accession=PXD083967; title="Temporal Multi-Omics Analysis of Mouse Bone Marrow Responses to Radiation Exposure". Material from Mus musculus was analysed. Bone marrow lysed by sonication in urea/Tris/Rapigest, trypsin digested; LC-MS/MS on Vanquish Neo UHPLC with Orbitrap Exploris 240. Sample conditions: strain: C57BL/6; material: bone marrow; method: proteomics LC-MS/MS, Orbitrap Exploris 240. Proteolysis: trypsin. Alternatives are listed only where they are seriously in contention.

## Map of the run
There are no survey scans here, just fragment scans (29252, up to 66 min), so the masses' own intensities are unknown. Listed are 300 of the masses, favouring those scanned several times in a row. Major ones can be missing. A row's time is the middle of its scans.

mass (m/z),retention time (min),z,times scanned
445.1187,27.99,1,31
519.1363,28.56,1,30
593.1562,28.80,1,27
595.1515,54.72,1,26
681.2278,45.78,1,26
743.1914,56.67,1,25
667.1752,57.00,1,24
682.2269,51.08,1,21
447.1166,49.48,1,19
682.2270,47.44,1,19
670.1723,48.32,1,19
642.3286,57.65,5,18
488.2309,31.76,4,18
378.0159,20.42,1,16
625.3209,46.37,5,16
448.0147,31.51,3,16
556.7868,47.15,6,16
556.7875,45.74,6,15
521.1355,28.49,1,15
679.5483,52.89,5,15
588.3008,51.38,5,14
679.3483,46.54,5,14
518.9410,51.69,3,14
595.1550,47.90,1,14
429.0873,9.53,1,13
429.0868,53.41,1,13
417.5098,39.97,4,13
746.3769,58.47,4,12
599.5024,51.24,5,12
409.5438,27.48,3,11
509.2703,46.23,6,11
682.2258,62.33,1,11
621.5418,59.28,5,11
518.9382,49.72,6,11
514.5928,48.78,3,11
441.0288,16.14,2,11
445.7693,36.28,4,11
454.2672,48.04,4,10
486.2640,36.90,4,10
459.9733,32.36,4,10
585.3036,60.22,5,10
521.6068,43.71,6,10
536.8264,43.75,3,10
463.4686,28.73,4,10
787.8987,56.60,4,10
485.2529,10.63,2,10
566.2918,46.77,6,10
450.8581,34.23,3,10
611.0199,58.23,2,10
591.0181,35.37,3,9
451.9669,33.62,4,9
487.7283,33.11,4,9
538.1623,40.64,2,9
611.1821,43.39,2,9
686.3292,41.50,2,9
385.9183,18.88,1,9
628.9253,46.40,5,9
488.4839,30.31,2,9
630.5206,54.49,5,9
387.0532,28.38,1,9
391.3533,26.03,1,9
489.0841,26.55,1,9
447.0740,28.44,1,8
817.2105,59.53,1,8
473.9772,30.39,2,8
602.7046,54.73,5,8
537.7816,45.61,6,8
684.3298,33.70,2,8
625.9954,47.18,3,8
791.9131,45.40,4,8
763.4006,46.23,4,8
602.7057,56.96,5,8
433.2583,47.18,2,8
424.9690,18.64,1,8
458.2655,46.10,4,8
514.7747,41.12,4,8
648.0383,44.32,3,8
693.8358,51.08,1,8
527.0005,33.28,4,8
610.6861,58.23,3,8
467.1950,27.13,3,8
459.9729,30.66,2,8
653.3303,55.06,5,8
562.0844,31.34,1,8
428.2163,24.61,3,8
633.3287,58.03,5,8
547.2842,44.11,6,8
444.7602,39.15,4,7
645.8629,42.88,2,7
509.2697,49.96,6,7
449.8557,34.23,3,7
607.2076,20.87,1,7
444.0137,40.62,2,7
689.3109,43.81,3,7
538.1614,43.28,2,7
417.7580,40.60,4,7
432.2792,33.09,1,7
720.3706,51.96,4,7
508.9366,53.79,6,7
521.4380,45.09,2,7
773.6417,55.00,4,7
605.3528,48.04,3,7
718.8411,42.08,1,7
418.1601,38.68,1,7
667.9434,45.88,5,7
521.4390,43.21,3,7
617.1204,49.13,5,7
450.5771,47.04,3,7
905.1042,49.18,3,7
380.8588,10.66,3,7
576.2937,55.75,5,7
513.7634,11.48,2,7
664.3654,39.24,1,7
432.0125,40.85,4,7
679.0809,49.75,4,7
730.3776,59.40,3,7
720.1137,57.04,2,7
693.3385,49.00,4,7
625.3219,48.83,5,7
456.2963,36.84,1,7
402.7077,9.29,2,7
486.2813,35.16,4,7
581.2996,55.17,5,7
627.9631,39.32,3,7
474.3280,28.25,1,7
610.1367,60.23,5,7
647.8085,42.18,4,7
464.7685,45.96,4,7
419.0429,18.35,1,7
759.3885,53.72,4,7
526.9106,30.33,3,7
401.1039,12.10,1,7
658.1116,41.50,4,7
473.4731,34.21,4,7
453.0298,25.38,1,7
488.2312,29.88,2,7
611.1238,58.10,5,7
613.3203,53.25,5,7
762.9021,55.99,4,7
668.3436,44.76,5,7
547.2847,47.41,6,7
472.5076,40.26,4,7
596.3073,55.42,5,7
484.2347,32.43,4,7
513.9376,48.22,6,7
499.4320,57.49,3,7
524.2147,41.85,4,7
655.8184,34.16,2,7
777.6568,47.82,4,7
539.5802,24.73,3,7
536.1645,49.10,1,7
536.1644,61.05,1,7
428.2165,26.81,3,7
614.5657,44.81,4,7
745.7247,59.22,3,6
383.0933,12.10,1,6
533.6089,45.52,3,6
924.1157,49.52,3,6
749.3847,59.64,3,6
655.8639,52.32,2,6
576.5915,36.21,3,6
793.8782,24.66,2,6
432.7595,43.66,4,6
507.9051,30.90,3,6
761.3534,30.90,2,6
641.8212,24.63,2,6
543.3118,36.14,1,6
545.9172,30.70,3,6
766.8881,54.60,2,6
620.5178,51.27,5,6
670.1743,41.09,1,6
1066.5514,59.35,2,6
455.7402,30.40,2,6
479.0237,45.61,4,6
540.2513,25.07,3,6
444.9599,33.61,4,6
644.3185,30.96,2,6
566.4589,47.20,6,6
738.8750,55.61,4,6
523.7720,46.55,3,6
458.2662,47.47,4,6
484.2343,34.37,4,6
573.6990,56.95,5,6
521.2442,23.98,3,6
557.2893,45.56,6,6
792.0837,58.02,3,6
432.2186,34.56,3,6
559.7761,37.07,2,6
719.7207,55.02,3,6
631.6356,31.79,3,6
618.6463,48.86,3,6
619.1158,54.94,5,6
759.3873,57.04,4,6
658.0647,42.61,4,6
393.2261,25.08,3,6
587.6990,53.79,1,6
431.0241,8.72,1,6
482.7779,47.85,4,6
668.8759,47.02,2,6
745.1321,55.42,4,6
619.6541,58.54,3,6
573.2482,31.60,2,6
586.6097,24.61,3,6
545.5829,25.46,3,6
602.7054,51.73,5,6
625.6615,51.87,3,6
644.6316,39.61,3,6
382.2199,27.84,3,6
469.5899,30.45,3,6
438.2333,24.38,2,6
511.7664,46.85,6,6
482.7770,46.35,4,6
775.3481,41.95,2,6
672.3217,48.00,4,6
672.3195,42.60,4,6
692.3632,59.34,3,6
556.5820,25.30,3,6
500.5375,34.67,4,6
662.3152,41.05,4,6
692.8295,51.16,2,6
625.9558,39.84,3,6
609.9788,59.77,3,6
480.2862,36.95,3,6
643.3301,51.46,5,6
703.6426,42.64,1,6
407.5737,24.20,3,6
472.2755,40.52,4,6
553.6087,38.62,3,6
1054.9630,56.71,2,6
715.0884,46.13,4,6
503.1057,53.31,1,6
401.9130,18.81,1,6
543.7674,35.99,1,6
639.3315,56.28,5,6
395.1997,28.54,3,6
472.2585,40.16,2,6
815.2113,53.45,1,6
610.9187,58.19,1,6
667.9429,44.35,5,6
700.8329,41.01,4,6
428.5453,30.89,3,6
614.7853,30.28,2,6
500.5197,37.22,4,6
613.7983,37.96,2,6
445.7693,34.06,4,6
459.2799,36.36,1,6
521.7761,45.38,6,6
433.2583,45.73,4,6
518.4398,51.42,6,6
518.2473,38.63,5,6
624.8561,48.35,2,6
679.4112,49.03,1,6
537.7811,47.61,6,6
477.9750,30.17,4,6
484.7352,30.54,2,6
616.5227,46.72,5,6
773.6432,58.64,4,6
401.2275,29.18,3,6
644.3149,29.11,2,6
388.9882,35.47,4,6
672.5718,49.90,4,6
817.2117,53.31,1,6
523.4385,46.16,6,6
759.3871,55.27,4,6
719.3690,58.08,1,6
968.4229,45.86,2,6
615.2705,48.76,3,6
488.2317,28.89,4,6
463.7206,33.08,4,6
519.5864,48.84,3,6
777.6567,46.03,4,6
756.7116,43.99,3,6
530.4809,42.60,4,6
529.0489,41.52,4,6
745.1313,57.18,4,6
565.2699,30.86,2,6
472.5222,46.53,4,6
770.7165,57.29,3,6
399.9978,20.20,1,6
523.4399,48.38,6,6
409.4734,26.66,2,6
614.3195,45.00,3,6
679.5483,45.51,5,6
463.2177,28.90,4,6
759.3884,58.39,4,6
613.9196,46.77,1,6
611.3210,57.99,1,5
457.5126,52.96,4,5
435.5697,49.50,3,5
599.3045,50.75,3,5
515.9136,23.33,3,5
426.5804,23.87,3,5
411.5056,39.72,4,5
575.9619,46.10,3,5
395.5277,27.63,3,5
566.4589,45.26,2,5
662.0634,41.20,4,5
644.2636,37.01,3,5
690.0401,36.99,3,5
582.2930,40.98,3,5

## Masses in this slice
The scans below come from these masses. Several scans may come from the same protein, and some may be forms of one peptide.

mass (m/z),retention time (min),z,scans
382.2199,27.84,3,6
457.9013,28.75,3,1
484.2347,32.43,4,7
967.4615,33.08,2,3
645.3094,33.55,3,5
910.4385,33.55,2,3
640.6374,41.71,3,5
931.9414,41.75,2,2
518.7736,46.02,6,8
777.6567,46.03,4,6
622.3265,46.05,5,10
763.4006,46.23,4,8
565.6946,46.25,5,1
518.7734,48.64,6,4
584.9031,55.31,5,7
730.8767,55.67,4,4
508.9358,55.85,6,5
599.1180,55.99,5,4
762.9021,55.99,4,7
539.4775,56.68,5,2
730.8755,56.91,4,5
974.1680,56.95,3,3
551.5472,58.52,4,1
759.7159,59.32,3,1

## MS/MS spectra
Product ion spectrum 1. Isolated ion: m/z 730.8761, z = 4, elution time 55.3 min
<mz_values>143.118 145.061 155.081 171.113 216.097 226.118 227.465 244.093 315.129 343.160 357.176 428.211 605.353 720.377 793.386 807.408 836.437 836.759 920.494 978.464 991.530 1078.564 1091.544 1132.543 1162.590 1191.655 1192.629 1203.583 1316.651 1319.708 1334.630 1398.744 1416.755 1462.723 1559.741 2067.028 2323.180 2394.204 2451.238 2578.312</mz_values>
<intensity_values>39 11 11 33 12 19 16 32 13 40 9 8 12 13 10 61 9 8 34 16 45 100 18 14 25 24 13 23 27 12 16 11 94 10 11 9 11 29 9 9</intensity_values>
Match: VAD(cam)ALANAAGHLDDLPGALSALSDLHAHK
Confidence: less likely, 25%
Competing matches: VADALANAAGH(cam)LDDLPGALSALSDLHAHK [less likely, 15%]; VADALANAAGHLD(cam)DLPGALSALSDLHAHK [less likely, 10%]; VADALANAAGHLDD(cam)LPGALSALSDLHAHK [less likely, 10%]
Localization is not certain.
Fragment assignments, assuming the first:
1078.564 y(10)
1416.755 y(14)
807.408 y(7)
991.530 y(9)
343.160 b(3)
143.118 a(2)
920.494 y(8)
171.113 b(2)
244.093 internal AD(cam)
2394.204 y(24)
1191.655 y(11)
226.118 internal PGA
720.377 y(6)
315.129 internal AD(cam)A
605.353 y(5)
1319.708 y(13)
216.097 internal AD(cam)-CO
155.081 internal PG
1398.744 y(14)-H2O
2323.180 y(23)
357.176 internal D(cam)AL
836.437 y(25)^3
2578.312 y(26)
428.211 internal AD(cam)AL

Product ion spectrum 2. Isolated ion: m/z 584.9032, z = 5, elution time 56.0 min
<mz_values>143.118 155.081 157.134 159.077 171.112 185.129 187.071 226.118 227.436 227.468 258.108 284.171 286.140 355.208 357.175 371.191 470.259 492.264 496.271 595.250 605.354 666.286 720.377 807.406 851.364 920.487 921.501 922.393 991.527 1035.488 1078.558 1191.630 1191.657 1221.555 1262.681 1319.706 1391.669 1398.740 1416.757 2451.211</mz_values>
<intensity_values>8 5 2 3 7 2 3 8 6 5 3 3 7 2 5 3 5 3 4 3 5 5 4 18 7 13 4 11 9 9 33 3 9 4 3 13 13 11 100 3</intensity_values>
Match: VADALANAAGH(cam)LDDLPGALSALSDLHAHK
Confidence: less likely, 30%
Competing matches: VADALANAAGHLDD(cam)LPGALSALSDLHAHK [less likely, 20%]; VADALANAAGHLD(cam)DLPGALSALSDLHAHK [less likely, 20%]
Localization is not certain.
Fragment assignments, assuming the first:
1416.757 y(14)
1078.558 y(10)
807.406 y(7)
1319.706 y(13)
1391.669 b(14)
920.487 y(8)
1398.740 y(14)-H2O
991.527 y(9)
1191.657 y(11)
226.118 internal PGA
143.118 a(2)
171.112 b(2)
286.140 b(3)
470.259 b(5)
357.175 b(4)
605.354 y(5)
155.081 internal PG
720.377 y(6)
496.271 y(9)^2
492.264 y(4)
2451.211 y(24)
371.191 internal ADAL
1262.681 y(12)
159.077 internal SA
187.071 internal AD
284.171 y(2)
258.108 internal ADA
355.208 y(3)
157.134 internal AL-CO
185.129 internal AL

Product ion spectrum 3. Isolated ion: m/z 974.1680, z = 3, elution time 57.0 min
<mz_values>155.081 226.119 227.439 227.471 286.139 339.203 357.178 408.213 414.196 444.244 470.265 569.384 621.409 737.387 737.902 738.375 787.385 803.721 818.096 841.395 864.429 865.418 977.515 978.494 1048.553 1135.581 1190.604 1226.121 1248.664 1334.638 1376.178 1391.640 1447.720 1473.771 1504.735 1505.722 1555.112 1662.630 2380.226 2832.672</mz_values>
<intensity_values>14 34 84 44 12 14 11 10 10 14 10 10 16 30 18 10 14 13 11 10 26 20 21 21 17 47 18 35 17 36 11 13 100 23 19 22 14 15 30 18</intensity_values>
Match: VADALANAAGHLDDLPGALSALSDLHAH(cam)K
Confidence: less likely, 15%
Competing matches: VADALANAAGHLDDLPGALSALSDLH(cam)AHK [less likely, 15%]; VADALANAAGHLDDLPGALSALSD(cam)LHAHK [less likely, 10%]
Localization is not certain.
Fragment assignments, assuming the first:
1447.720 b(15)
1135.581 y(10)
1334.638 b(14)
1226.121 y(24)^2
226.119 internal PGA
2380.226 y(23)
737.387 y(14)^2
864.429 y(7)
1473.771 y(14)
977.515 y(8)
1190.604 y(23)^2
1048.553 y(9)
1248.664 y(11)
339.203 internal LPGA
155.081 internal PG
286.139 b(3)
357.178 b(4)
470.265 b(5)

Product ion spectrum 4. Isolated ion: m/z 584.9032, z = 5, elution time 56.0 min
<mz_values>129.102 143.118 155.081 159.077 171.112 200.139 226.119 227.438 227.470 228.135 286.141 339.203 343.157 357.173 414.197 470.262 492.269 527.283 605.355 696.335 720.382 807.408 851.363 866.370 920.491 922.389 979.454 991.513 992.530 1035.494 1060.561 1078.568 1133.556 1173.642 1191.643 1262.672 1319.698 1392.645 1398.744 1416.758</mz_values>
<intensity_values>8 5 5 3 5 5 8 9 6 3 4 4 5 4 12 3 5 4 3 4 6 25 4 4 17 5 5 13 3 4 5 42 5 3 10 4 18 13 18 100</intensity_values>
Match: (cam)-VADALANAAGHLDDLPGALSALSDLHAHK
Confidence: less likely, 35%
Competing matches: VAD(cam)ALANAAGHLDDLPGALSALSDLHAHK [less likely, 10%]; VADALANAAGH(cam)LDDLPGALSALSDLHAHK [less likely, 10%]; VADALANAAGHLD(cam)DLPGALSALSDLHAHK [less likely, 10%]
Localization is not certain.
Fragment assignments, assuming the first:
1416.758 y(14)
1078.568 y(10)
807.408 y(7)
1319.698 y(13)
1398.744 y(14)-H2O
920.491 y(8)
991.513 y(9)
414.197 b(4)
1191.643 y(11)
129.102 a(1)
226.119 internal PGA
720.382 y(6)
155.081 internal PG
1060.561 y(10)-H2O
343.157 b(3)
492.269 y(4)
200.139 a(2)
696.335 b(14)^2
1262.672 y(12)
339.203 internal LPGA
527.283 b(5)
159.077 internal SA
228.135 b(2)
605.355 y(5)
1173.642 y(11)-H2O

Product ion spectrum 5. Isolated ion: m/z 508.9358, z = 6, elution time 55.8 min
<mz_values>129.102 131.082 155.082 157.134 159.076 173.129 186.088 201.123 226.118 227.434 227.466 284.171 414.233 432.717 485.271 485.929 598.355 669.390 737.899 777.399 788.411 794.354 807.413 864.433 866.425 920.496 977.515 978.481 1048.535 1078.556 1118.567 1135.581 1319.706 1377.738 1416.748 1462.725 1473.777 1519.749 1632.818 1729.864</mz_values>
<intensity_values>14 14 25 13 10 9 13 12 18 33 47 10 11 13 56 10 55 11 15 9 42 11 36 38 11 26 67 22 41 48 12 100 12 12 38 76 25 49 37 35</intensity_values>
Match: KVADALANAAGHLDDLPGALSALSDLH(cam)AHK
Confidence: less likely, 20%
Competing matches: KVADALANAAGHLDDLPGALSALSD(cam)LHAHK [less likely, 15%]; KVADALANAAGHLDDLPGALSALSDLHAH(cam)K [less likely, 5%]
Localization is not certain.
Fragment assignments, assuming the first:
1135.581 y(10)
1462.725 b(15)
977.515 y(8)
485.271 b(5)
598.355 b(6)
788.411 b(16)^2
864.433 y(7)
1729.864 b(18)
1473.777 y(14)
155.082 internal PG
226.118 internal PGA
129.102 y(1)-H2O
131.082 internal SA-CO
432.717 y(7)^2
186.088 internal AN
201.123 internal LS
1118.567 y(10)-NH3
1319.706 y(12)
414.233 b(4)
669.390 b(7)
159.076 internal SA
284.171 y(2)
777.399 y(6)
173.129 internal LS-CO

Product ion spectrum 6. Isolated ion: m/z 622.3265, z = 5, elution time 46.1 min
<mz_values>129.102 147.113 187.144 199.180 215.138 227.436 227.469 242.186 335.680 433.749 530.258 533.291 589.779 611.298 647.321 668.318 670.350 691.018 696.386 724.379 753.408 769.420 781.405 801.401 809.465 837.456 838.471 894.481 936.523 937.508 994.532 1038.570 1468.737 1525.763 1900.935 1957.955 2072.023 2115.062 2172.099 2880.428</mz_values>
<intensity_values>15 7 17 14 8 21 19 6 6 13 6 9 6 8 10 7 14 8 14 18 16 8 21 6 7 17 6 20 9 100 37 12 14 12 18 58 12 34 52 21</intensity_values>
Match: LLSHC(cam)LLVTLASH(cam)HPADFTPAVHASLDK
Confidence: less likely, 10%
Competing matches: LLSHC(cam)LLVTLASHH(cam)PADFTPAVHASLDK [less likely, 10%]; LLSHC(cam)LLVTLASHHPAD(cam)FTPAVHASLDK [less likely, 5%]; (cam)-LLSHC(cam)LLVTLASHHPADFTPAVHASLDK [less likely, 5%]
Localization is not certain.
Fragment assignments, assuming the first:
937.508 y(9)
1957.955 y(18)
2172.099 y(20)
724.379 b(6)
187.144 internal TL-CO
837.456 b(7)
129.102 y(1)-H2O
1468.737 y(14)
670.350 y(6)
696.386 a(6)
199.180 a(2)
1038.570 y(10)
936.523 b(8)
533.291 y(5)
215.138 internal TL
611.298 b(5)
691.018 y(19)^3
769.420 y(7)
809.465 a(7)
147.113 y(1)
335.680 y(6)^2

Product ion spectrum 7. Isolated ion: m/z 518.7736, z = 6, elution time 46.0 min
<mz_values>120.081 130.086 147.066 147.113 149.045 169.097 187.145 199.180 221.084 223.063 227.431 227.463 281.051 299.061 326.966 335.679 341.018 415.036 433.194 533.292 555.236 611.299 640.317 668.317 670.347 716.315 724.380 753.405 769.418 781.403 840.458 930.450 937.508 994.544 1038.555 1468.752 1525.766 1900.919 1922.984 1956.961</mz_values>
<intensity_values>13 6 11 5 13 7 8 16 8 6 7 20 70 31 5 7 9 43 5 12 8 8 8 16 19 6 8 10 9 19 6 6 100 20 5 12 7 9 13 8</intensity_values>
Match: (cam)-LLSHC(cam)LLVTLASHHPADFTPAVHASLDK
Confidence: less likely, 35%
Competing matches: LLSH(cam)C(cam)LLVTLASHHPADFTPAVHASLDK [less likely, 5%]
Localization is not certain.
Fragment assignments, assuming the first:
937.508 y(9)
781.403 b(6)
670.347 y(6)
668.317 b(5)
120.081 immonium F
1922.984 b(17)
533.292 y(5)
1468.752 y(14)
753.405 a(6)
1900.919 y(18)
769.418 y(7)
724.380 b(19)^3
335.679 y(6)^2
169.097 internal PA
840.458 y(8)
130.086 y(1)-NH3
1038.555 y(10)
147.113 y(1)
433.194 internal ASHH

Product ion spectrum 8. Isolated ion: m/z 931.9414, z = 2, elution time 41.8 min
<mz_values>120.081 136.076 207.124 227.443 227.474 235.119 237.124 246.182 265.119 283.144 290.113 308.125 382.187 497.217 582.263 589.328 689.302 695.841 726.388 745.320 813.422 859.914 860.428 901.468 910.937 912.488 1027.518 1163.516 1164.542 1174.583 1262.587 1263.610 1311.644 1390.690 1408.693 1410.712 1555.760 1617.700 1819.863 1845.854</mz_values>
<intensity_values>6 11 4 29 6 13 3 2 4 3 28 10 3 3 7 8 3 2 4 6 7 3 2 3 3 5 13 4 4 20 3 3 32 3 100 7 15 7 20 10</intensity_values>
Match: (carb)-TYFPHFDVSHGSAQVK
Confidence: highly likely, 85%
Competing matches: none found
Fragment assignments:
1408.693 y(13)
1311.644 y(12)
290.113 b(2)-H2O
1174.583 y(11)
1555.760 y(14)
235.119 internal PH
1027.518 y(10)
136.076 immonium Y
308.125 b(2)
589.328 y(6)
813.422 y(8)
1617.700 b(14)
120.081 immonium F
745.320 b(13)^2
912.488 y(9)
207.124 internal PH-CO
726.388 y(7)
382.187 internal FPH
1390.690 y(13)-H2O
859.914 y(15)^2
689.302 b(5)
497.217 internal PHFD
695.841 y(13)-H2O^2
246.182 y(2)

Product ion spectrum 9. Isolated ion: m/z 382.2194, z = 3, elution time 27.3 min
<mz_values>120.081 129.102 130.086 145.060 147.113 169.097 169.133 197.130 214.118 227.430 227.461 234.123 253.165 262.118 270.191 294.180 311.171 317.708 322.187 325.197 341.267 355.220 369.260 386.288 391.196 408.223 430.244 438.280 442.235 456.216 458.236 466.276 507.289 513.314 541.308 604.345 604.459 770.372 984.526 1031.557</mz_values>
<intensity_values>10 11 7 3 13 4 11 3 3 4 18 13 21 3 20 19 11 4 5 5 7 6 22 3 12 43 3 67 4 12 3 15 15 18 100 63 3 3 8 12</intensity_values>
Match: LRVD(cam)PVNFK
Confidence: highly likely, 90%
Competing matches: none found
Fragment assignments:
541.308 b(4)
604.345 y(5)
408.223 y(3)
369.260 b(3)
253.165 b(2)-NH3
270.191 b(2)
294.180 y(2)
513.314 a(4)
507.289 y(4)
234.123 internal NF-CO
147.113 y(1)
1031.557 y(8)
391.196 y(3)-NH3
129.102 y(1)-H2O
311.171 b(5)-NH3^2
169.133 internal PV-CO
120.081 immonium F
130.086 y(1)-NH3
341.267 a(3)
214.118 internal VN
262.118 internal NF
197.130 internal PV
458.236 internal PVNF

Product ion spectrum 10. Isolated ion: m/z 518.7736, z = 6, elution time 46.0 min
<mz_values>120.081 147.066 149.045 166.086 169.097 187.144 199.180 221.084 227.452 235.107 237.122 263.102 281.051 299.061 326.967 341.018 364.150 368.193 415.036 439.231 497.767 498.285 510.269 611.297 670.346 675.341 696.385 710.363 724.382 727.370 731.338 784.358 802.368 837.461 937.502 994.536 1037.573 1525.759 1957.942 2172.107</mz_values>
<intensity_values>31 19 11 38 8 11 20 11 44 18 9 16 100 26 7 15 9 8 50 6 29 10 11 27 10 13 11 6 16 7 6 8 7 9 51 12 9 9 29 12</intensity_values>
Match: no reliable match

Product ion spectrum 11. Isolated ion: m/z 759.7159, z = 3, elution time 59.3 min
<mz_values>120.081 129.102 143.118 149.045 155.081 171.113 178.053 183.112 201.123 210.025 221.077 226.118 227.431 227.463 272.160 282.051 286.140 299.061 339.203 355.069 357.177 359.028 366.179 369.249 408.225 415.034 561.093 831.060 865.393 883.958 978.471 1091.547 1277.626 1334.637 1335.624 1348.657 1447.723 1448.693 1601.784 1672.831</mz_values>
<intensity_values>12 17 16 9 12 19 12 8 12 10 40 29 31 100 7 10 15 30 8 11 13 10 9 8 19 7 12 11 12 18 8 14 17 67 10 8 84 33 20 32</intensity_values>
Match: VADALANAAGHLDDLPGALSALSD
Confidence: highly likely, 90%
Competing matches: none found
Fragment assignments:
1447.723 b(15)
1334.637 b(14)
221.077 y(2)
1672.831 b(18)
226.118 internal PGA
1601.784 b(17)
171.113 b(2)
143.118 a(2)
286.140 b(3)
357.177 b(4)
366.179 internal HLD
339.203 internal LPGA
272.160 internal ALS

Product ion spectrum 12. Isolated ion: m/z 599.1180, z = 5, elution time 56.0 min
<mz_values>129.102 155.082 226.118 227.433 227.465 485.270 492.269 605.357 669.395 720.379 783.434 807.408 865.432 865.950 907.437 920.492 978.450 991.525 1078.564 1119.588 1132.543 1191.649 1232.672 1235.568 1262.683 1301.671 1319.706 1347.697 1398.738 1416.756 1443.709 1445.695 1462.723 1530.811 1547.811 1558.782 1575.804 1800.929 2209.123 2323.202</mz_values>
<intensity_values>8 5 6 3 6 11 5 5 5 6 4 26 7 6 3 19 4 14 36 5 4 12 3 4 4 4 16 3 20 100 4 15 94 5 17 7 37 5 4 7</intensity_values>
Match: KVADALANAAGHLDDLPGALSALSDLHAHK
Confidence: almost certain, 99%
Competing matches: none found
Fragment assignments:
1416.756 y(14)
1462.723 b(15)
1575.804 b(16)
1078.564 y(10)
807.408 y(7)
1398.738 y(14)-H2O
920.492 y(8)
1547.811 a(16)
1319.706 y(13)
1445.695 b(15)-NH3
991.525 y(9)
1191.649 y(11)
485.270 b(5)
129.102 y(1)-H2O
2323.202 y(23)
1558.782 b(16)-NH3
226.118 internal PGA
720.379 y(6)
1800.929 b(19)
669.395 b(7)
1119.588 b(12)
605.357 y(5)
155.082 internal PG
492.269 y(4)
1262.683 y(12)
783.434 b(8)
2209.123 y(22)
1347.697 b(14)
1232.672 b(13)

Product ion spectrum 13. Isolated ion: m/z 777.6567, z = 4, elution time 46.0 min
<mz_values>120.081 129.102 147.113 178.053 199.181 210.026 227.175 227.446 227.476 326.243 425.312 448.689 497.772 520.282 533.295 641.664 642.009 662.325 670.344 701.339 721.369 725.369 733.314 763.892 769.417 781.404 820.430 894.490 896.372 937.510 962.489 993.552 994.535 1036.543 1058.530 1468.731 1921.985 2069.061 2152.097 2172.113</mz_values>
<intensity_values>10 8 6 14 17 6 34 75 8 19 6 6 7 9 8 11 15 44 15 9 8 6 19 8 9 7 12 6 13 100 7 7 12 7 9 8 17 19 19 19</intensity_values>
Match: LLSH(cam)C(cam)LLVTLASHHPADFTPAVHASLDK
Confidence: less likely, 35%
Competing matches: none found
Fragment assignments:
937.510 y(9)
227.175 b(2)
326.243 internal LLV
199.181 a(2)
670.344 y(6)
820.430 b(14)^2
641.664 b(17)^3
120.081 immonium F
769.417 y(7)
129.102 y(1)-H2O
1468.731 y(14)
533.295 y(5)
993.552 b(8)
781.404 b(6)
1036.543 prec^3
894.490 b(7)
147.113 y(1)

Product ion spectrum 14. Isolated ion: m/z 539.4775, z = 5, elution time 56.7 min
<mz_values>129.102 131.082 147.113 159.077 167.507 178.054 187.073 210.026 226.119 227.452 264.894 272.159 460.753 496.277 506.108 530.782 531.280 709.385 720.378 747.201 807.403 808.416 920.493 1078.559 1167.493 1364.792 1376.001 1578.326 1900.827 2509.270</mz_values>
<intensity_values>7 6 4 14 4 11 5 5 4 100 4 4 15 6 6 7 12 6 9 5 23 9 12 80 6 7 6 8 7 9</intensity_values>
Compared with scan 12, the neutral mass is about 298.20 Da lighter. Recurring here: that scan's y(6), y(7), y(8) and y(10). Shifted by that mass: scan 12's b(5) to 187.073 (b(2) here).
Match: DALANAAGHLDDLPGALSALSDLHAHK
Confidence: highly likely, 90%
Competing matches: none found
Fragment assignments:
1078.559 y(10)
807.403 y(7)
460.753 y(8)^2
159.077 a(2)
920.493 y(8)
531.280 y(10)-NH3^2
720.378 y(6)
808.416 b(17)^2
530.782 y(10)-H2O^2
129.102 y(1)-H2O
496.277 y(9)^2
187.073 b(2)
226.119 internal PGA
147.113 y(1)
272.159 a(3)

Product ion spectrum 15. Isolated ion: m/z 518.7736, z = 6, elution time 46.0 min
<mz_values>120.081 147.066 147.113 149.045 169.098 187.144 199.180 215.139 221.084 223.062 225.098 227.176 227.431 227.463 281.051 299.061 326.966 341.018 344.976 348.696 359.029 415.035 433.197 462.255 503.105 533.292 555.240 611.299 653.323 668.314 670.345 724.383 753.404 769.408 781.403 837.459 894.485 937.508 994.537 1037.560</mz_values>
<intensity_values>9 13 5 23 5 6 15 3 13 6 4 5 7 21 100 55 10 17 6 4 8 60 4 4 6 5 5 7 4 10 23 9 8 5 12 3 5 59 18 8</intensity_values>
Match: LLSH(cam)C(cam)LLVTLASHHPADFTPAVHASLDK
Confidence: less likely, 30%
Competing matches: (cam)-LLSHC(cam)LLVTLASHHPADFTPAVHASLDK [less likely, 10%]
Localization is not certain.
Fragment assignments, assuming the first:
937.508 y(9)
670.345 y(6)
199.180 a(2)
781.403 b(6)
668.314 b(5)
120.081 immonium F
724.383 b(19)^3
753.404 a(6)
533.292 y(5)
227.176 b(2)
769.408 y(7)
894.485 b(7)
147.113 y(1)
462.255 y(4)
653.323 y(6)-NH3
433.197 internal ASHH

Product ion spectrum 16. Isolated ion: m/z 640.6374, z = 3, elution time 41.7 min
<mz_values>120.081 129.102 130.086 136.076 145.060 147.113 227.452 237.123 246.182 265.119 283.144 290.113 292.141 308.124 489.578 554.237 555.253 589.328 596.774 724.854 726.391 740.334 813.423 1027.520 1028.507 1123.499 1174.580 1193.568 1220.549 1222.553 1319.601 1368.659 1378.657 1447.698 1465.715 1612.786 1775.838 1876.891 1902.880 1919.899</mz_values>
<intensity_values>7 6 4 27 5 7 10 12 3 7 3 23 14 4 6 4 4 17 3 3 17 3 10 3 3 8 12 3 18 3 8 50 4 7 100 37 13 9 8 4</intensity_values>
Match: (carb)-TYFPHFDVSHGSAQVKG
Confidence: less likely, 30%
Competing matches: none found
Fragment assignments:
1465.715 y(14)
1368.659 y(13)
1612.786 y(15)
136.076 immonium Y
290.113 b(2)-H2O
589.328 y(6)
1775.838 y(16)
120.081 immonium F
1447.698 y(14)-H2O
145.060 b(1)
1919.899 prec
308.124 b(2)
724.854 y(14)-NH3^2

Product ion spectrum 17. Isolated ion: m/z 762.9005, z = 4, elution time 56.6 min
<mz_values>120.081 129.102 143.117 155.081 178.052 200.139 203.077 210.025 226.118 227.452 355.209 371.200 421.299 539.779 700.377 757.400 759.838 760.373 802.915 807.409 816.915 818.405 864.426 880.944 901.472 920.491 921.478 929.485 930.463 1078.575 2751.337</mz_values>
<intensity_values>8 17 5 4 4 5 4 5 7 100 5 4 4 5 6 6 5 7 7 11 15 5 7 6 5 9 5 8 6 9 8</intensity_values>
Match: KVADALANAAGH(cam)LDDLPGALSALSDLHAHK
Confidence: less likely, 10%
Competing matches: KVADALANAAGHLD(cam)DLPGALSALSDLHAHK [less likely, 10%]; KVAD(cam)ALANAAGHLDDLPGALSALSDLHAHK [less likely, 10%]; KVADALANAAGHLDD(cam)LPGALSALSDLHAHK [less likely, 10%]
Localization is not certain.
Fragment assignments, assuming the first:
129.102 y(1)-H2O
816.915 b(16)^2
807.409 y(7)
1078.575 y(10)
920.491 y(8)
929.485 b(19)^2
760.373 b(15)^2
226.118 internal PGA
700.377 y(14)-NH3^2
539.779 y(10)^2
355.209 y(3)

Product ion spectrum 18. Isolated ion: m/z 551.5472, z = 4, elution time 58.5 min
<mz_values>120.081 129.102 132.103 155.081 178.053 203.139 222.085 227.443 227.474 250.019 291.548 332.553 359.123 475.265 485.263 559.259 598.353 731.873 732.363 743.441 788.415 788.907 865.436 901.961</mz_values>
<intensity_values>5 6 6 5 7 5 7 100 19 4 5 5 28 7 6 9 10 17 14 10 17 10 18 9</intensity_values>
Match: KVADALANAAGHLDDLPGALSAL
Confidence: highly likely, 90%
Competing matches: none found
Fragment assignments:
865.436 b(18)^2
788.415 b(16)^2
731.873 b(15)^2
598.353 b(6)
132.103 y(1)
485.263 b(5)
203.139 y(2)

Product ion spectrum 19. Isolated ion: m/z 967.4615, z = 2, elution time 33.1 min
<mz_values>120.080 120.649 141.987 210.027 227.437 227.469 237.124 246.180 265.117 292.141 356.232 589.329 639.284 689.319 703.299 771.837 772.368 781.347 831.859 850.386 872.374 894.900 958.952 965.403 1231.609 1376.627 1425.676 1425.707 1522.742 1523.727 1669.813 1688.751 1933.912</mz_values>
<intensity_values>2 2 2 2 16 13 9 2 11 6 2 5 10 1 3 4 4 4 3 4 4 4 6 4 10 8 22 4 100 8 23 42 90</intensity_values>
Match: TYFPH(cam)FDVSHGSAQVKG
Confidence: about even, 40%
Competing matches: none found
Fragment assignments:
1522.742 y(14)
1933.912 prec
1669.813 y(15)
1425.676 y(13)
265.117 b(2)
1231.609 y(12)
237.124 a(2)
958.952 prec-NH3^2
292.141 internal PH(cam)
589.329 y(6)
850.386 b(6)
965.403 b(7)
120.080 immonium F

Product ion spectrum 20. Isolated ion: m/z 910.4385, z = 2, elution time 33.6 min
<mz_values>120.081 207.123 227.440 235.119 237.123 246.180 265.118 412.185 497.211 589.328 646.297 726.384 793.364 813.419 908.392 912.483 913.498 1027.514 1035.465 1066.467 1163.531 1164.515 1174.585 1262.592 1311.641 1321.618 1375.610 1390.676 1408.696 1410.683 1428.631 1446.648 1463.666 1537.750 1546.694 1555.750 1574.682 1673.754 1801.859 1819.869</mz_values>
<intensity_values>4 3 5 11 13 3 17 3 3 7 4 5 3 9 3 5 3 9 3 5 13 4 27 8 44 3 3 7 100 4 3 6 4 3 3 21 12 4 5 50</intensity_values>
Relative to scan 8, the neutral mass is about 43.01 Da lighter. Shared peaks include scan 8's y(7), y(8), y(9), y(10), y(11), y(12), y(13) and y(14). Shifted by that mass: scan 8's b(2) to 265.118, b(5) to 646.297.
Match: TYFPHFDVSHGSAQVK
Confidence: almost certain, 99%
Competing matches: none found
Fragment assignments:
1408.696 y(13)
1819.869 prec
1311.641 y(12)
1174.585 y(11)
1555.750 y(14)
265.118 b(2)
237.123 a(2)
235.119 internal PH
1027.514 y(10)
813.419 y(8)
589.328 y(6)
1390.676 y(13)-H2O
1446.648 b(13)
912.483 y(9)
726.384 y(7)
1673.754 b(15)
120.081 immonium F
646.297 b(5)
1428.631 b(13)-H2O
793.364 b(6)
412.185 b(3)
497.211 internal PHFD
246.180 y(2)
1537.750 y(14)-H2O
908.392 b(7)
207.123 internal PH-CO
1375.610 b(12)

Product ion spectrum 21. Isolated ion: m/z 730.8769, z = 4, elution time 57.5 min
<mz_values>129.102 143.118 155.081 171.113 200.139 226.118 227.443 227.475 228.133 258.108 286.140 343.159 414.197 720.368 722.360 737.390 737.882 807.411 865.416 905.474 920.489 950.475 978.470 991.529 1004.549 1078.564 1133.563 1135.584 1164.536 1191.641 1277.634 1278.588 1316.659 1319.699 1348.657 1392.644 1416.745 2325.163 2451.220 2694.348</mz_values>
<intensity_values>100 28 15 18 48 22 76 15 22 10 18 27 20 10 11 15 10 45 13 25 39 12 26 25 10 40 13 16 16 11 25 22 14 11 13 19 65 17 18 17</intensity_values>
Match: (cam)-VADALANAAGHLDDLPGALSALSDLHAHK
Confidence: less likely, 20%
Competing matches: VAD(cam)ALANAAGHLDDLPGALSALSDLHAHK [less likely, 15%]
Localization is not certain.
Fragment assignments, assuming the first:
129.102 a(1)
1416.745 y(14)
200.139 a(2)
807.411 y(7)
1078.564 y(10)
920.489 y(8)
343.159 b(3)
991.529 y(9)
226.118 internal PGA
228.133 b(2)
414.197 b(4)
155.081 internal PG
865.416 b(18)^2
1319.699 y(13)
1191.641 y(11)
258.108 internal ADA
720.368 y(6)

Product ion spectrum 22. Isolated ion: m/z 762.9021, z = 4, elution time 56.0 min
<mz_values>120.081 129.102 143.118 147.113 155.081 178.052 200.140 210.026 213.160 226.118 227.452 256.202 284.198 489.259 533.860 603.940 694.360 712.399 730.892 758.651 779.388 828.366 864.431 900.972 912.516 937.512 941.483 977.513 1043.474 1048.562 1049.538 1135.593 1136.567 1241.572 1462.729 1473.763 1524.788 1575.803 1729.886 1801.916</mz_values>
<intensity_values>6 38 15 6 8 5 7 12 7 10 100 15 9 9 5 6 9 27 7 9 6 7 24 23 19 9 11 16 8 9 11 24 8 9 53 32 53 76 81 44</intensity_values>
Match: KVADALANAAGHLDDLPGALSALSDLHAH(cam)K
Confidence: less likely, 15%
Competing matches: KVADALANAAGHLDDLPGALSALSDLH(cam)AHK [less likely, 15%]; KVADALANAAGHLDDLPGALSALSD(cam)LHAHK [less likely, 10%]
Localization is not certain.
Fragment assignments, assuming the first:
1729.886 b(18)
1575.803 b(16)
1462.729 b(15)
1524.788 prec^2
129.102 y(1)-H2O
1473.763 y(14)
1135.593 y(10)
864.431 y(7)
900.972 b(19)^2
977.513 y(8)
226.118 internal PGA
758.651 prec-NH3^4
489.259 y(8)^2
1048.562 y(9)
155.081 internal PG
147.113 y(1)

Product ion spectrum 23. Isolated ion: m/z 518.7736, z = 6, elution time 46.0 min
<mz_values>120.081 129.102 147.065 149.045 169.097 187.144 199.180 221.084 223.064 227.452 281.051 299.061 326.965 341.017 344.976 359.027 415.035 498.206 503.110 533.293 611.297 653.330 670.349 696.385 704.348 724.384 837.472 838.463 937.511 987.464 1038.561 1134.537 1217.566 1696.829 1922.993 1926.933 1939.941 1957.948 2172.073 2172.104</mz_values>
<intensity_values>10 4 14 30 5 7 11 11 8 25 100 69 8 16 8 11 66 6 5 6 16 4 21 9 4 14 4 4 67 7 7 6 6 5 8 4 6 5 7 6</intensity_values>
Match: LLSHC(cam)LLVTLASH(cam)HPADFTPAVHASLDK
Confidence: less likely, 15%
Competing matches: LLSHC(cam)LLVTLASHH(cam)PADFTPAVHASLDK [less likely, 15%]; LLSHC(cam)LLVTLASHHPAD(cam)FTPAVHASLDK [less likely, 10%]
Localization is not certain.
Fragment assignments, assuming the first:
937.511 y(9)
670.349 y(6)
611.297 b(5)
724.384 b(6)
199.180 a(2)
120.081 immonium F
696.385 a(6)
1922.993 b(17)
1038.561 y(10)
2172.073 y(20)
533.293 y(5)
1939.941 y(18)-H2O
1957.948 y(18)
837.472 b(7)
653.330 y(18)^3
129.102 y(1)-H2O

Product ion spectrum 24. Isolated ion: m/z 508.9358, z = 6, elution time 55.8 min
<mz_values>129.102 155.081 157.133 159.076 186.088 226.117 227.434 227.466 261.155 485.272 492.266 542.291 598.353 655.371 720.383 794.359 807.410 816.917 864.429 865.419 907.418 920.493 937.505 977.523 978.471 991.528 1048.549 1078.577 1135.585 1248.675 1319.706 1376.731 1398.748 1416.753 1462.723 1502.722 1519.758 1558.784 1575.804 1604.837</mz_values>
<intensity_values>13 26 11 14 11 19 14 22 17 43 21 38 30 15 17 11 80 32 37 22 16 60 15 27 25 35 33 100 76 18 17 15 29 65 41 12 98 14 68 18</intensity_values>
Match: KVADALANAAGH(cam)LDDLPGALSALSDLHAHK
Confidence: less likely, 15%
Competing matches: KVADALANAAGHLD(cam)DLPGALSALSDLHAHK [less likely, 10%]; KVADALANAAGHLDD(cam)LPGALSALSDLHAHK [less likely, 10%]
Localization is not certain.
Fragment assignments, assuming the first:
1078.577 y(10)
1519.758 b(15)
807.410 y(7)
1416.753 y(14)
920.493 y(8)
485.272 b(5)
991.528 y(9)
816.917 b(16)^2
598.353 b(6)
1398.748 y(14)-H2O
155.081 internal PG
492.266 y(4)
226.117 internal PGA
720.383 y(6)
1319.706 y(13)
159.076 internal SA
129.102 y(1)-H2O
1502.722 b(15)-NH3
186.088 internal AN

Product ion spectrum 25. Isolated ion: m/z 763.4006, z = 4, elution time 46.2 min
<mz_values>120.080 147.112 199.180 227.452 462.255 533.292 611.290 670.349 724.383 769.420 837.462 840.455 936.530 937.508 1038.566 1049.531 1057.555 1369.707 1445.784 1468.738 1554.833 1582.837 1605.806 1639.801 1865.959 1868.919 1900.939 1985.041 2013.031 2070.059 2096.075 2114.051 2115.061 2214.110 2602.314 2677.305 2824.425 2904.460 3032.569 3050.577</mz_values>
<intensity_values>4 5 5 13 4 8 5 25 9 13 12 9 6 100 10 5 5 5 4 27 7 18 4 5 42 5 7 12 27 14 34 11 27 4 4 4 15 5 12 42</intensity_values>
Match: LLSHC(cam)LLVTLASHHPADFTPAVHASLDK
Confidence: almost certain, 99%
Competing matches: none found
Fragment assignments:
937.508 y(9)
1865.959 b(17)
3050.577 prec
2096.075 b(19)-H2O
1468.738 y(14)
2115.061 y(20)
2013.031 b(18)
670.349 y(6)
1582.837 b(14)
2824.425 y(26)
769.420 y(7)
837.462 b(7)
1985.041 a(18)
2114.051 b(19)
1038.566 y(10)
840.455 y(8)
724.383 b(6)
533.292 y(5)
1900.939 y(18)
936.530 b(8)
1049.531 y(20)-NH3^2
199.180 a(2)
611.290 b(5)
1057.555 b(19)^2
147.112 y(1)
2904.460 b(27)
120.080 immonium F
1605.806 y(15)
2214.110 y(21)
1445.784 b(13)
462.255 y(4)

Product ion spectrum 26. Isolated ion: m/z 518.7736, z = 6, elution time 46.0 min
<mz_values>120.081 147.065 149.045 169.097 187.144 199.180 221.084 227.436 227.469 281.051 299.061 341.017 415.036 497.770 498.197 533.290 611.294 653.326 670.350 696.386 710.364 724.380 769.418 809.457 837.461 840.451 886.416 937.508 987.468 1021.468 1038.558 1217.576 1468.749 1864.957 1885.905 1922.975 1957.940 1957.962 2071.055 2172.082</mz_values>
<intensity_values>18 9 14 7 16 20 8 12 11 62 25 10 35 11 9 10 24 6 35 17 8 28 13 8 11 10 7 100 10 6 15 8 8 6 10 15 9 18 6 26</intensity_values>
Match: LLSHC(cam)LLVTLASH(cam)HPADFTPAVHASLDK
Confidence: less likely, 35%
Competing matches: LLSHC(cam)LLVTLASHH(cam)PADFTPAVHASLDK [less likely, 35%]
Localization is not certain.
Fragment assignments, assuming the first:
937.508 y(9)
670.350 y(6)
724.380 b(6)
2172.082 y(20)
611.294 b(5)
199.180 a(2)
120.081 immonium F
1957.962 y(18)
696.386 a(6)
1038.558 y(10)
1922.975 b(17)
769.418 y(7)
837.461 b(7)
533.290 y(5)
840.451 y(8)
1468.749 y(14)
169.097 internal PA
653.326 y(18)^3
2071.055 y(19)

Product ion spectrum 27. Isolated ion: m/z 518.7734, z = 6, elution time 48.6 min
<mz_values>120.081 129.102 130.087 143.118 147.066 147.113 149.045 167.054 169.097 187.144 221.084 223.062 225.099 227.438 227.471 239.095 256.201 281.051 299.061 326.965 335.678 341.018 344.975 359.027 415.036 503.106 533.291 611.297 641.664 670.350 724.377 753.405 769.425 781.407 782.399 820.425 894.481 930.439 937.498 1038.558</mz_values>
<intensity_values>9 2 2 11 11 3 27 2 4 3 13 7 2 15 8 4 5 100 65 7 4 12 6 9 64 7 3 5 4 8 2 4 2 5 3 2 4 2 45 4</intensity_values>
Match: no reliable match

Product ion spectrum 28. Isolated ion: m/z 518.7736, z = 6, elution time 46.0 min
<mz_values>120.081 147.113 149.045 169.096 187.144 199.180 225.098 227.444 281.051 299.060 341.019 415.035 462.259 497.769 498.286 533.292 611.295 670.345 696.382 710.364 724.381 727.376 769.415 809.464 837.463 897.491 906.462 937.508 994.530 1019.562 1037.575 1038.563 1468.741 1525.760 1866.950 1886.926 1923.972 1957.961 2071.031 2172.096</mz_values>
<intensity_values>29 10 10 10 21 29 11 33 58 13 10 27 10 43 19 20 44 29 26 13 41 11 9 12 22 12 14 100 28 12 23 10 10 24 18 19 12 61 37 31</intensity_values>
Match: LLSHC(cam)LLVTLASH(cam)HPADFTPAVHASLDK
Confidence: less likely, 20%
Competing matches: LLSHC(cam)LLVTLASHH(cam)PADFTPAVHASLDK [less likely, 20%]; LLSHC(cam)LLVTLASHHPAD(cam)FTPAVHASLDK [less likely, 15%]; LLSHC(cam)LLVTLASHHPADFTPAVH(cam)ASLDK [less likely, 10%]
Localization is not certain.
Fragment assignments, assuming the first:
937.508 y(9)
1957.961 y(18)
611.295 b(5)
724.381 b(6)
2071.031 y(19)
2172.096 y(20)
199.180 a(2)
120.081 immonium F
670.345 y(6)
696.382 a(6)
1037.575 b(9)
837.463 b(7)
533.292 y(5)
1886.926 y(17)
1019.562 b(9)-H2O
809.464 a(7)
225.098 internal SH
169.096 internal PA
147.113 y(1)
462.259 y(4)
1468.741 y(14)
1038.563 y(10)
769.415 y(7)

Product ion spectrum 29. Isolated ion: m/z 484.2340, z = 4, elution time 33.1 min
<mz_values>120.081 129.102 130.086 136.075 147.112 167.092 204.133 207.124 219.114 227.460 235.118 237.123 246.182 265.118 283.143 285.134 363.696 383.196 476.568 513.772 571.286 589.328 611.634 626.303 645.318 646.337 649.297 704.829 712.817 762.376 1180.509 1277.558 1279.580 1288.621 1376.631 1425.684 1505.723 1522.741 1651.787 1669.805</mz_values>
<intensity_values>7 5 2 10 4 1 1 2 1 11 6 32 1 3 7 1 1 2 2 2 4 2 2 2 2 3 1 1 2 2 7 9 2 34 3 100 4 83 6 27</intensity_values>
Against scan 20, this peptide measures about 114.04 Da heavier. Recurring here: scan 20's b(2). Moved by the same mass: scan 20's y(11) to 1288.621 (y(12) here), y(12) to 1425.684 (y(13) here), y(13) to 1522.741 (y(14) here), y(14) to 1669.805 (y(15) here).
Match: TYFPHFDVSH(cam)GSAQVKG
Confidence: more likely than not, 65%
Competing matches: none found
Fragment assignments:
1425.684 y(13)
1522.741 y(14)
1288.621 y(12)
237.123 a(2)
1669.805 y(15)
136.075 immonium Y
120.081 immonium F
235.118 internal PH
1651.787 y(15)-H2O
1505.723 y(14)-NH3
571.286 y(11)^2
265.118 b(2)
513.772 y(10)^2
589.328 y(6)
611.634 y(16)^3
207.124 internal PH-CO
204.133 y(2)
285.134 internal HF
704.829 y(13)-NH3^2

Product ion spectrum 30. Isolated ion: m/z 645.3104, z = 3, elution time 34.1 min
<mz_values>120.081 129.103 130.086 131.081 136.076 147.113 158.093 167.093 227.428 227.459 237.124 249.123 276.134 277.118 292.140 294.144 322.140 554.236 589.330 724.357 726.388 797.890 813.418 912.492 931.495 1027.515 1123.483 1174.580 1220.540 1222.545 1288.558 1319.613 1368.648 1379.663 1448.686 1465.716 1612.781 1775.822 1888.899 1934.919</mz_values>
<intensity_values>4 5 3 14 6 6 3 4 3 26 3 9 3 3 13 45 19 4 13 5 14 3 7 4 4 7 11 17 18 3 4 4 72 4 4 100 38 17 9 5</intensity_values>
Match: no reliable match

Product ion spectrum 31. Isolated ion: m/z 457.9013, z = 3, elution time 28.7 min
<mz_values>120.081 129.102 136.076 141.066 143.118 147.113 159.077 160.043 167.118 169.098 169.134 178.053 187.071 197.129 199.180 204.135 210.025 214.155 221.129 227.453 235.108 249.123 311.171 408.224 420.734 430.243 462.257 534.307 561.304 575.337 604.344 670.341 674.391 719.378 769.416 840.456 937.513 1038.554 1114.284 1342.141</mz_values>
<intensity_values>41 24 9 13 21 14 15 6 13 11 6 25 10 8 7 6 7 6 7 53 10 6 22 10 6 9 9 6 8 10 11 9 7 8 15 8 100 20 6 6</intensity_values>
Compared with scan 25, this peptide measures about 1678.89 Da lighter. Shared peaks include that scan's y(1), y(4), y(6), y(7), y(8), y(9) and y(10). Moved by the same mass: scan 25's b(17) to 187.071 (b(2) here).
Match: ADFTPAVHASLDK
Confidence: almost certain, 99%
Competing matches: none found
Fragment assignments:
937.513 y(9)
120.081 immonium F
129.102 y(1)-H2O
1038.554 y(10)
159.077 a(2)
769.416 y(7)
147.113 y(1)
169.098 internal PA
187.071 b(2)
670.341 y(6)
462.257 y(4)
840.456 y(8)
221.129 internal FT-CO
420.734 y(8)^2
249.123 internal FT

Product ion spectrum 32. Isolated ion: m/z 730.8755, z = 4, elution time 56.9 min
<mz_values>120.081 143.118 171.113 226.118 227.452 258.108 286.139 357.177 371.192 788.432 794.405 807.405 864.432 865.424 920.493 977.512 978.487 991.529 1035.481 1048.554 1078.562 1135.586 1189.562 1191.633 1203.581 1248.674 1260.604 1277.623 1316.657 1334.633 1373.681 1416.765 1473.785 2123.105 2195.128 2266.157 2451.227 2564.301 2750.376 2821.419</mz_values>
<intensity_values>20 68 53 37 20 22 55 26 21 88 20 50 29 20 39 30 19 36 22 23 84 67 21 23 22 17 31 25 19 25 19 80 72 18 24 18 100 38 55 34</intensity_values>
Match: none found

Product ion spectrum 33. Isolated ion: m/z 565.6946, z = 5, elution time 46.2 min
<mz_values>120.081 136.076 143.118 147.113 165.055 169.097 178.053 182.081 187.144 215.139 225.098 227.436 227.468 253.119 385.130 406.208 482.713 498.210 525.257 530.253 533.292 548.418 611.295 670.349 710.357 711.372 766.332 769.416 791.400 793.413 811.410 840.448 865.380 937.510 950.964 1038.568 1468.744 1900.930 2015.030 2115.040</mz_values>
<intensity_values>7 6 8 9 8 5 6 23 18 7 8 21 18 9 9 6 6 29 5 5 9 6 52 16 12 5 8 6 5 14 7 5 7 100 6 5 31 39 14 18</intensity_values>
Relative to scan 25, the neutral mass is about 226.14 Da lighter. The peaks in common include scan 25's y(6), y(7), y(8), y(9), y(10), y(14), y(18) and y(20).
Match: SHC(cam)LLVTLASHHPADFTPAVHASLDK
Confidence: highly likely, 90%
Competing matches: none found
Fragment assignments:
937.510 y(9)
611.295 b(5)
1900.930 y(18)
1468.744 y(14)
498.210 b(4)
187.144 internal TL-CO
2115.040 y(20)
670.349 y(6)
793.413 b(7)-H2O
710.357 b(6)
533.292 y(5)
147.113 y(1)
385.130 b(3)
225.098 b(2)
811.410 b(7)
215.139 internal TL
120.081 immonium F
406.208 b(7)^2
769.416 y(7)
950.964 y(18)^2
840.448 y(8)
1038.568 y(10)
169.097 internal PA

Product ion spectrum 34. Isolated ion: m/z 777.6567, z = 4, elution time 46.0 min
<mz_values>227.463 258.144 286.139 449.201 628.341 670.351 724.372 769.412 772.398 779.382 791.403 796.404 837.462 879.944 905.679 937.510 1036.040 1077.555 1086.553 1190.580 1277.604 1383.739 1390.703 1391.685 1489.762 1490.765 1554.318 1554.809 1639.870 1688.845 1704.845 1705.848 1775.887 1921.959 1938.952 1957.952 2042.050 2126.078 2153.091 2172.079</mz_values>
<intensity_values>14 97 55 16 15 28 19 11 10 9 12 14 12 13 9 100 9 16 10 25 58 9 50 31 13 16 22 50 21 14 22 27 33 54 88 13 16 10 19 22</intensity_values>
Match: LLSHC(cam)LLVTLASH(cam)HPADFTPAVHASLDK
Confidence: less likely, 15%
Competing matches: LLSHC(cam)LLVTLASHH(cam)PADFTPAVHASLDK [less likely, 15%]; LLSHC(cam)LLVTLASHHPAD(cam)FTPAVHASLDK [less likely, 10%]
Localization is not certain.
Fragment assignments, assuming the first:
937.510 y(9)
258.144 y(5)-H2O^2
670.351 y(6)
2172.079 y(20)
1639.870 b(14)
2153.091 b(19)-H2O
724.372 b(6)
1957.952 y(18)
837.462 b(7)
769.412 y(7)
1086.553 y(20)^2

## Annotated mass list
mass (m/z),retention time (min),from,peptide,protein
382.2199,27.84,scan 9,LRVD(cam)PVNFK,Hba-a1 (or a close relative)
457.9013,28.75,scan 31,ADFTPAVHASLDK,Hba-a1
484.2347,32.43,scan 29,TYFPHFDVSH(cam)GSAQVKG (uncertain),"Hba-a1, if the peptide is right"
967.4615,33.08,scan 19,TYFPH(cam)FDVSHGSAQVKG (only a guess),"Hba-a1, if the peptide is right"
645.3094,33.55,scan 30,not assigned,-
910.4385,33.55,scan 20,TYFPHFDVSHGSAQVK,Hba-a1
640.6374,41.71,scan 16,(carb)-TYFPHFDVSHGSAQVKG (only a guess),"Hba-a1, if the peptide is right"
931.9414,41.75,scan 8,(carb)-TYFPHFDVSHGSAQVK,Hba-a1
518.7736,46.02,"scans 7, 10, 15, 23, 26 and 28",LLSHC(cam)LLVTLASH(cam)HPADFTPAVHASLDK (only a guess),"Hba-a1, if the peptide is right"
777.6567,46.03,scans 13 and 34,LLSH(cam)C(cam)LLVTLASHHPADFTPAVHASLDK (only a guess),"Hba-a1, if the peptide is right"
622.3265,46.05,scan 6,LLSHC(cam)LLVTLASH(cam)HPADFTPAVHASLDK (only a guess),"Hba-a1, if the peptide is right"
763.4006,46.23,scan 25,LLSHC(cam)LLVTLASHHPADFTPAVHASLDK,Hba-a1
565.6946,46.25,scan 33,SHC(cam)LLVTLASHHPADFTPAVHASLDK,Hba-a1
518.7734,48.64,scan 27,not assigned,-
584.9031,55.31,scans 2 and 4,(cam)-VADALANAAGHLDDLPGALSALSDLHAHK (only a guess),"Hba-a1, if the peptide is right"
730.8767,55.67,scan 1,VAD(cam)ALANAAGHLDDLPGALSALSDLHAHK (only a guess),"Hba-a1, if the peptide is right"
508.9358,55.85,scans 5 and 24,KVADALANAAGHLDDLPGALSALSDLH(cam)AHK (only a guess),"Hba-a1, if the peptide is right"
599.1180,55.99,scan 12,KVADALANAAGHLDDLPGALSALSDLHAHK,Hba-a1
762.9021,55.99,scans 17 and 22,KVADALANAAGHLDDLPGALSALSDLHAH(cam)K (only a guess),"Hba-a1, if the peptide is right"
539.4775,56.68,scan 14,DALANAAGHLDDLPGALSALSDLHAHK,Hba-a1
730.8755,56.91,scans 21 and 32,(cam)-VADALANAAGHLDDLPGALSALSDLHAHK (only a guess),"Hba-a1, if the peptide is right"
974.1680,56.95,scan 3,VADALANAAGHLDDLPGALSALSDLHAH(cam)K (only a guess),"Hba-a1, if the peptide is right"
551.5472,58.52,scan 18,KVADALANAAGHLDDLPGALSAL,Hba-a1
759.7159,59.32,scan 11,VADALANAAGHLDDLPGALSALSD,Hba-a1

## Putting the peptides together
- Scans 8, 9, 11, 12, 14, 18, 20, 25, 31 and 33: 9 peptides of Alpha globin 1 (Hba-a1, Q91VB8). These scans cover residues 42-57 and 62-128 of its 142 residues. 1 of the peptides could also come from a close relative. Scans 1, 2, 3, 4, 5, 6, 7, 13, 15, 16, 17, 19, 21, 22, 23, 24, 26, 28, 29 and 34 may belong here too.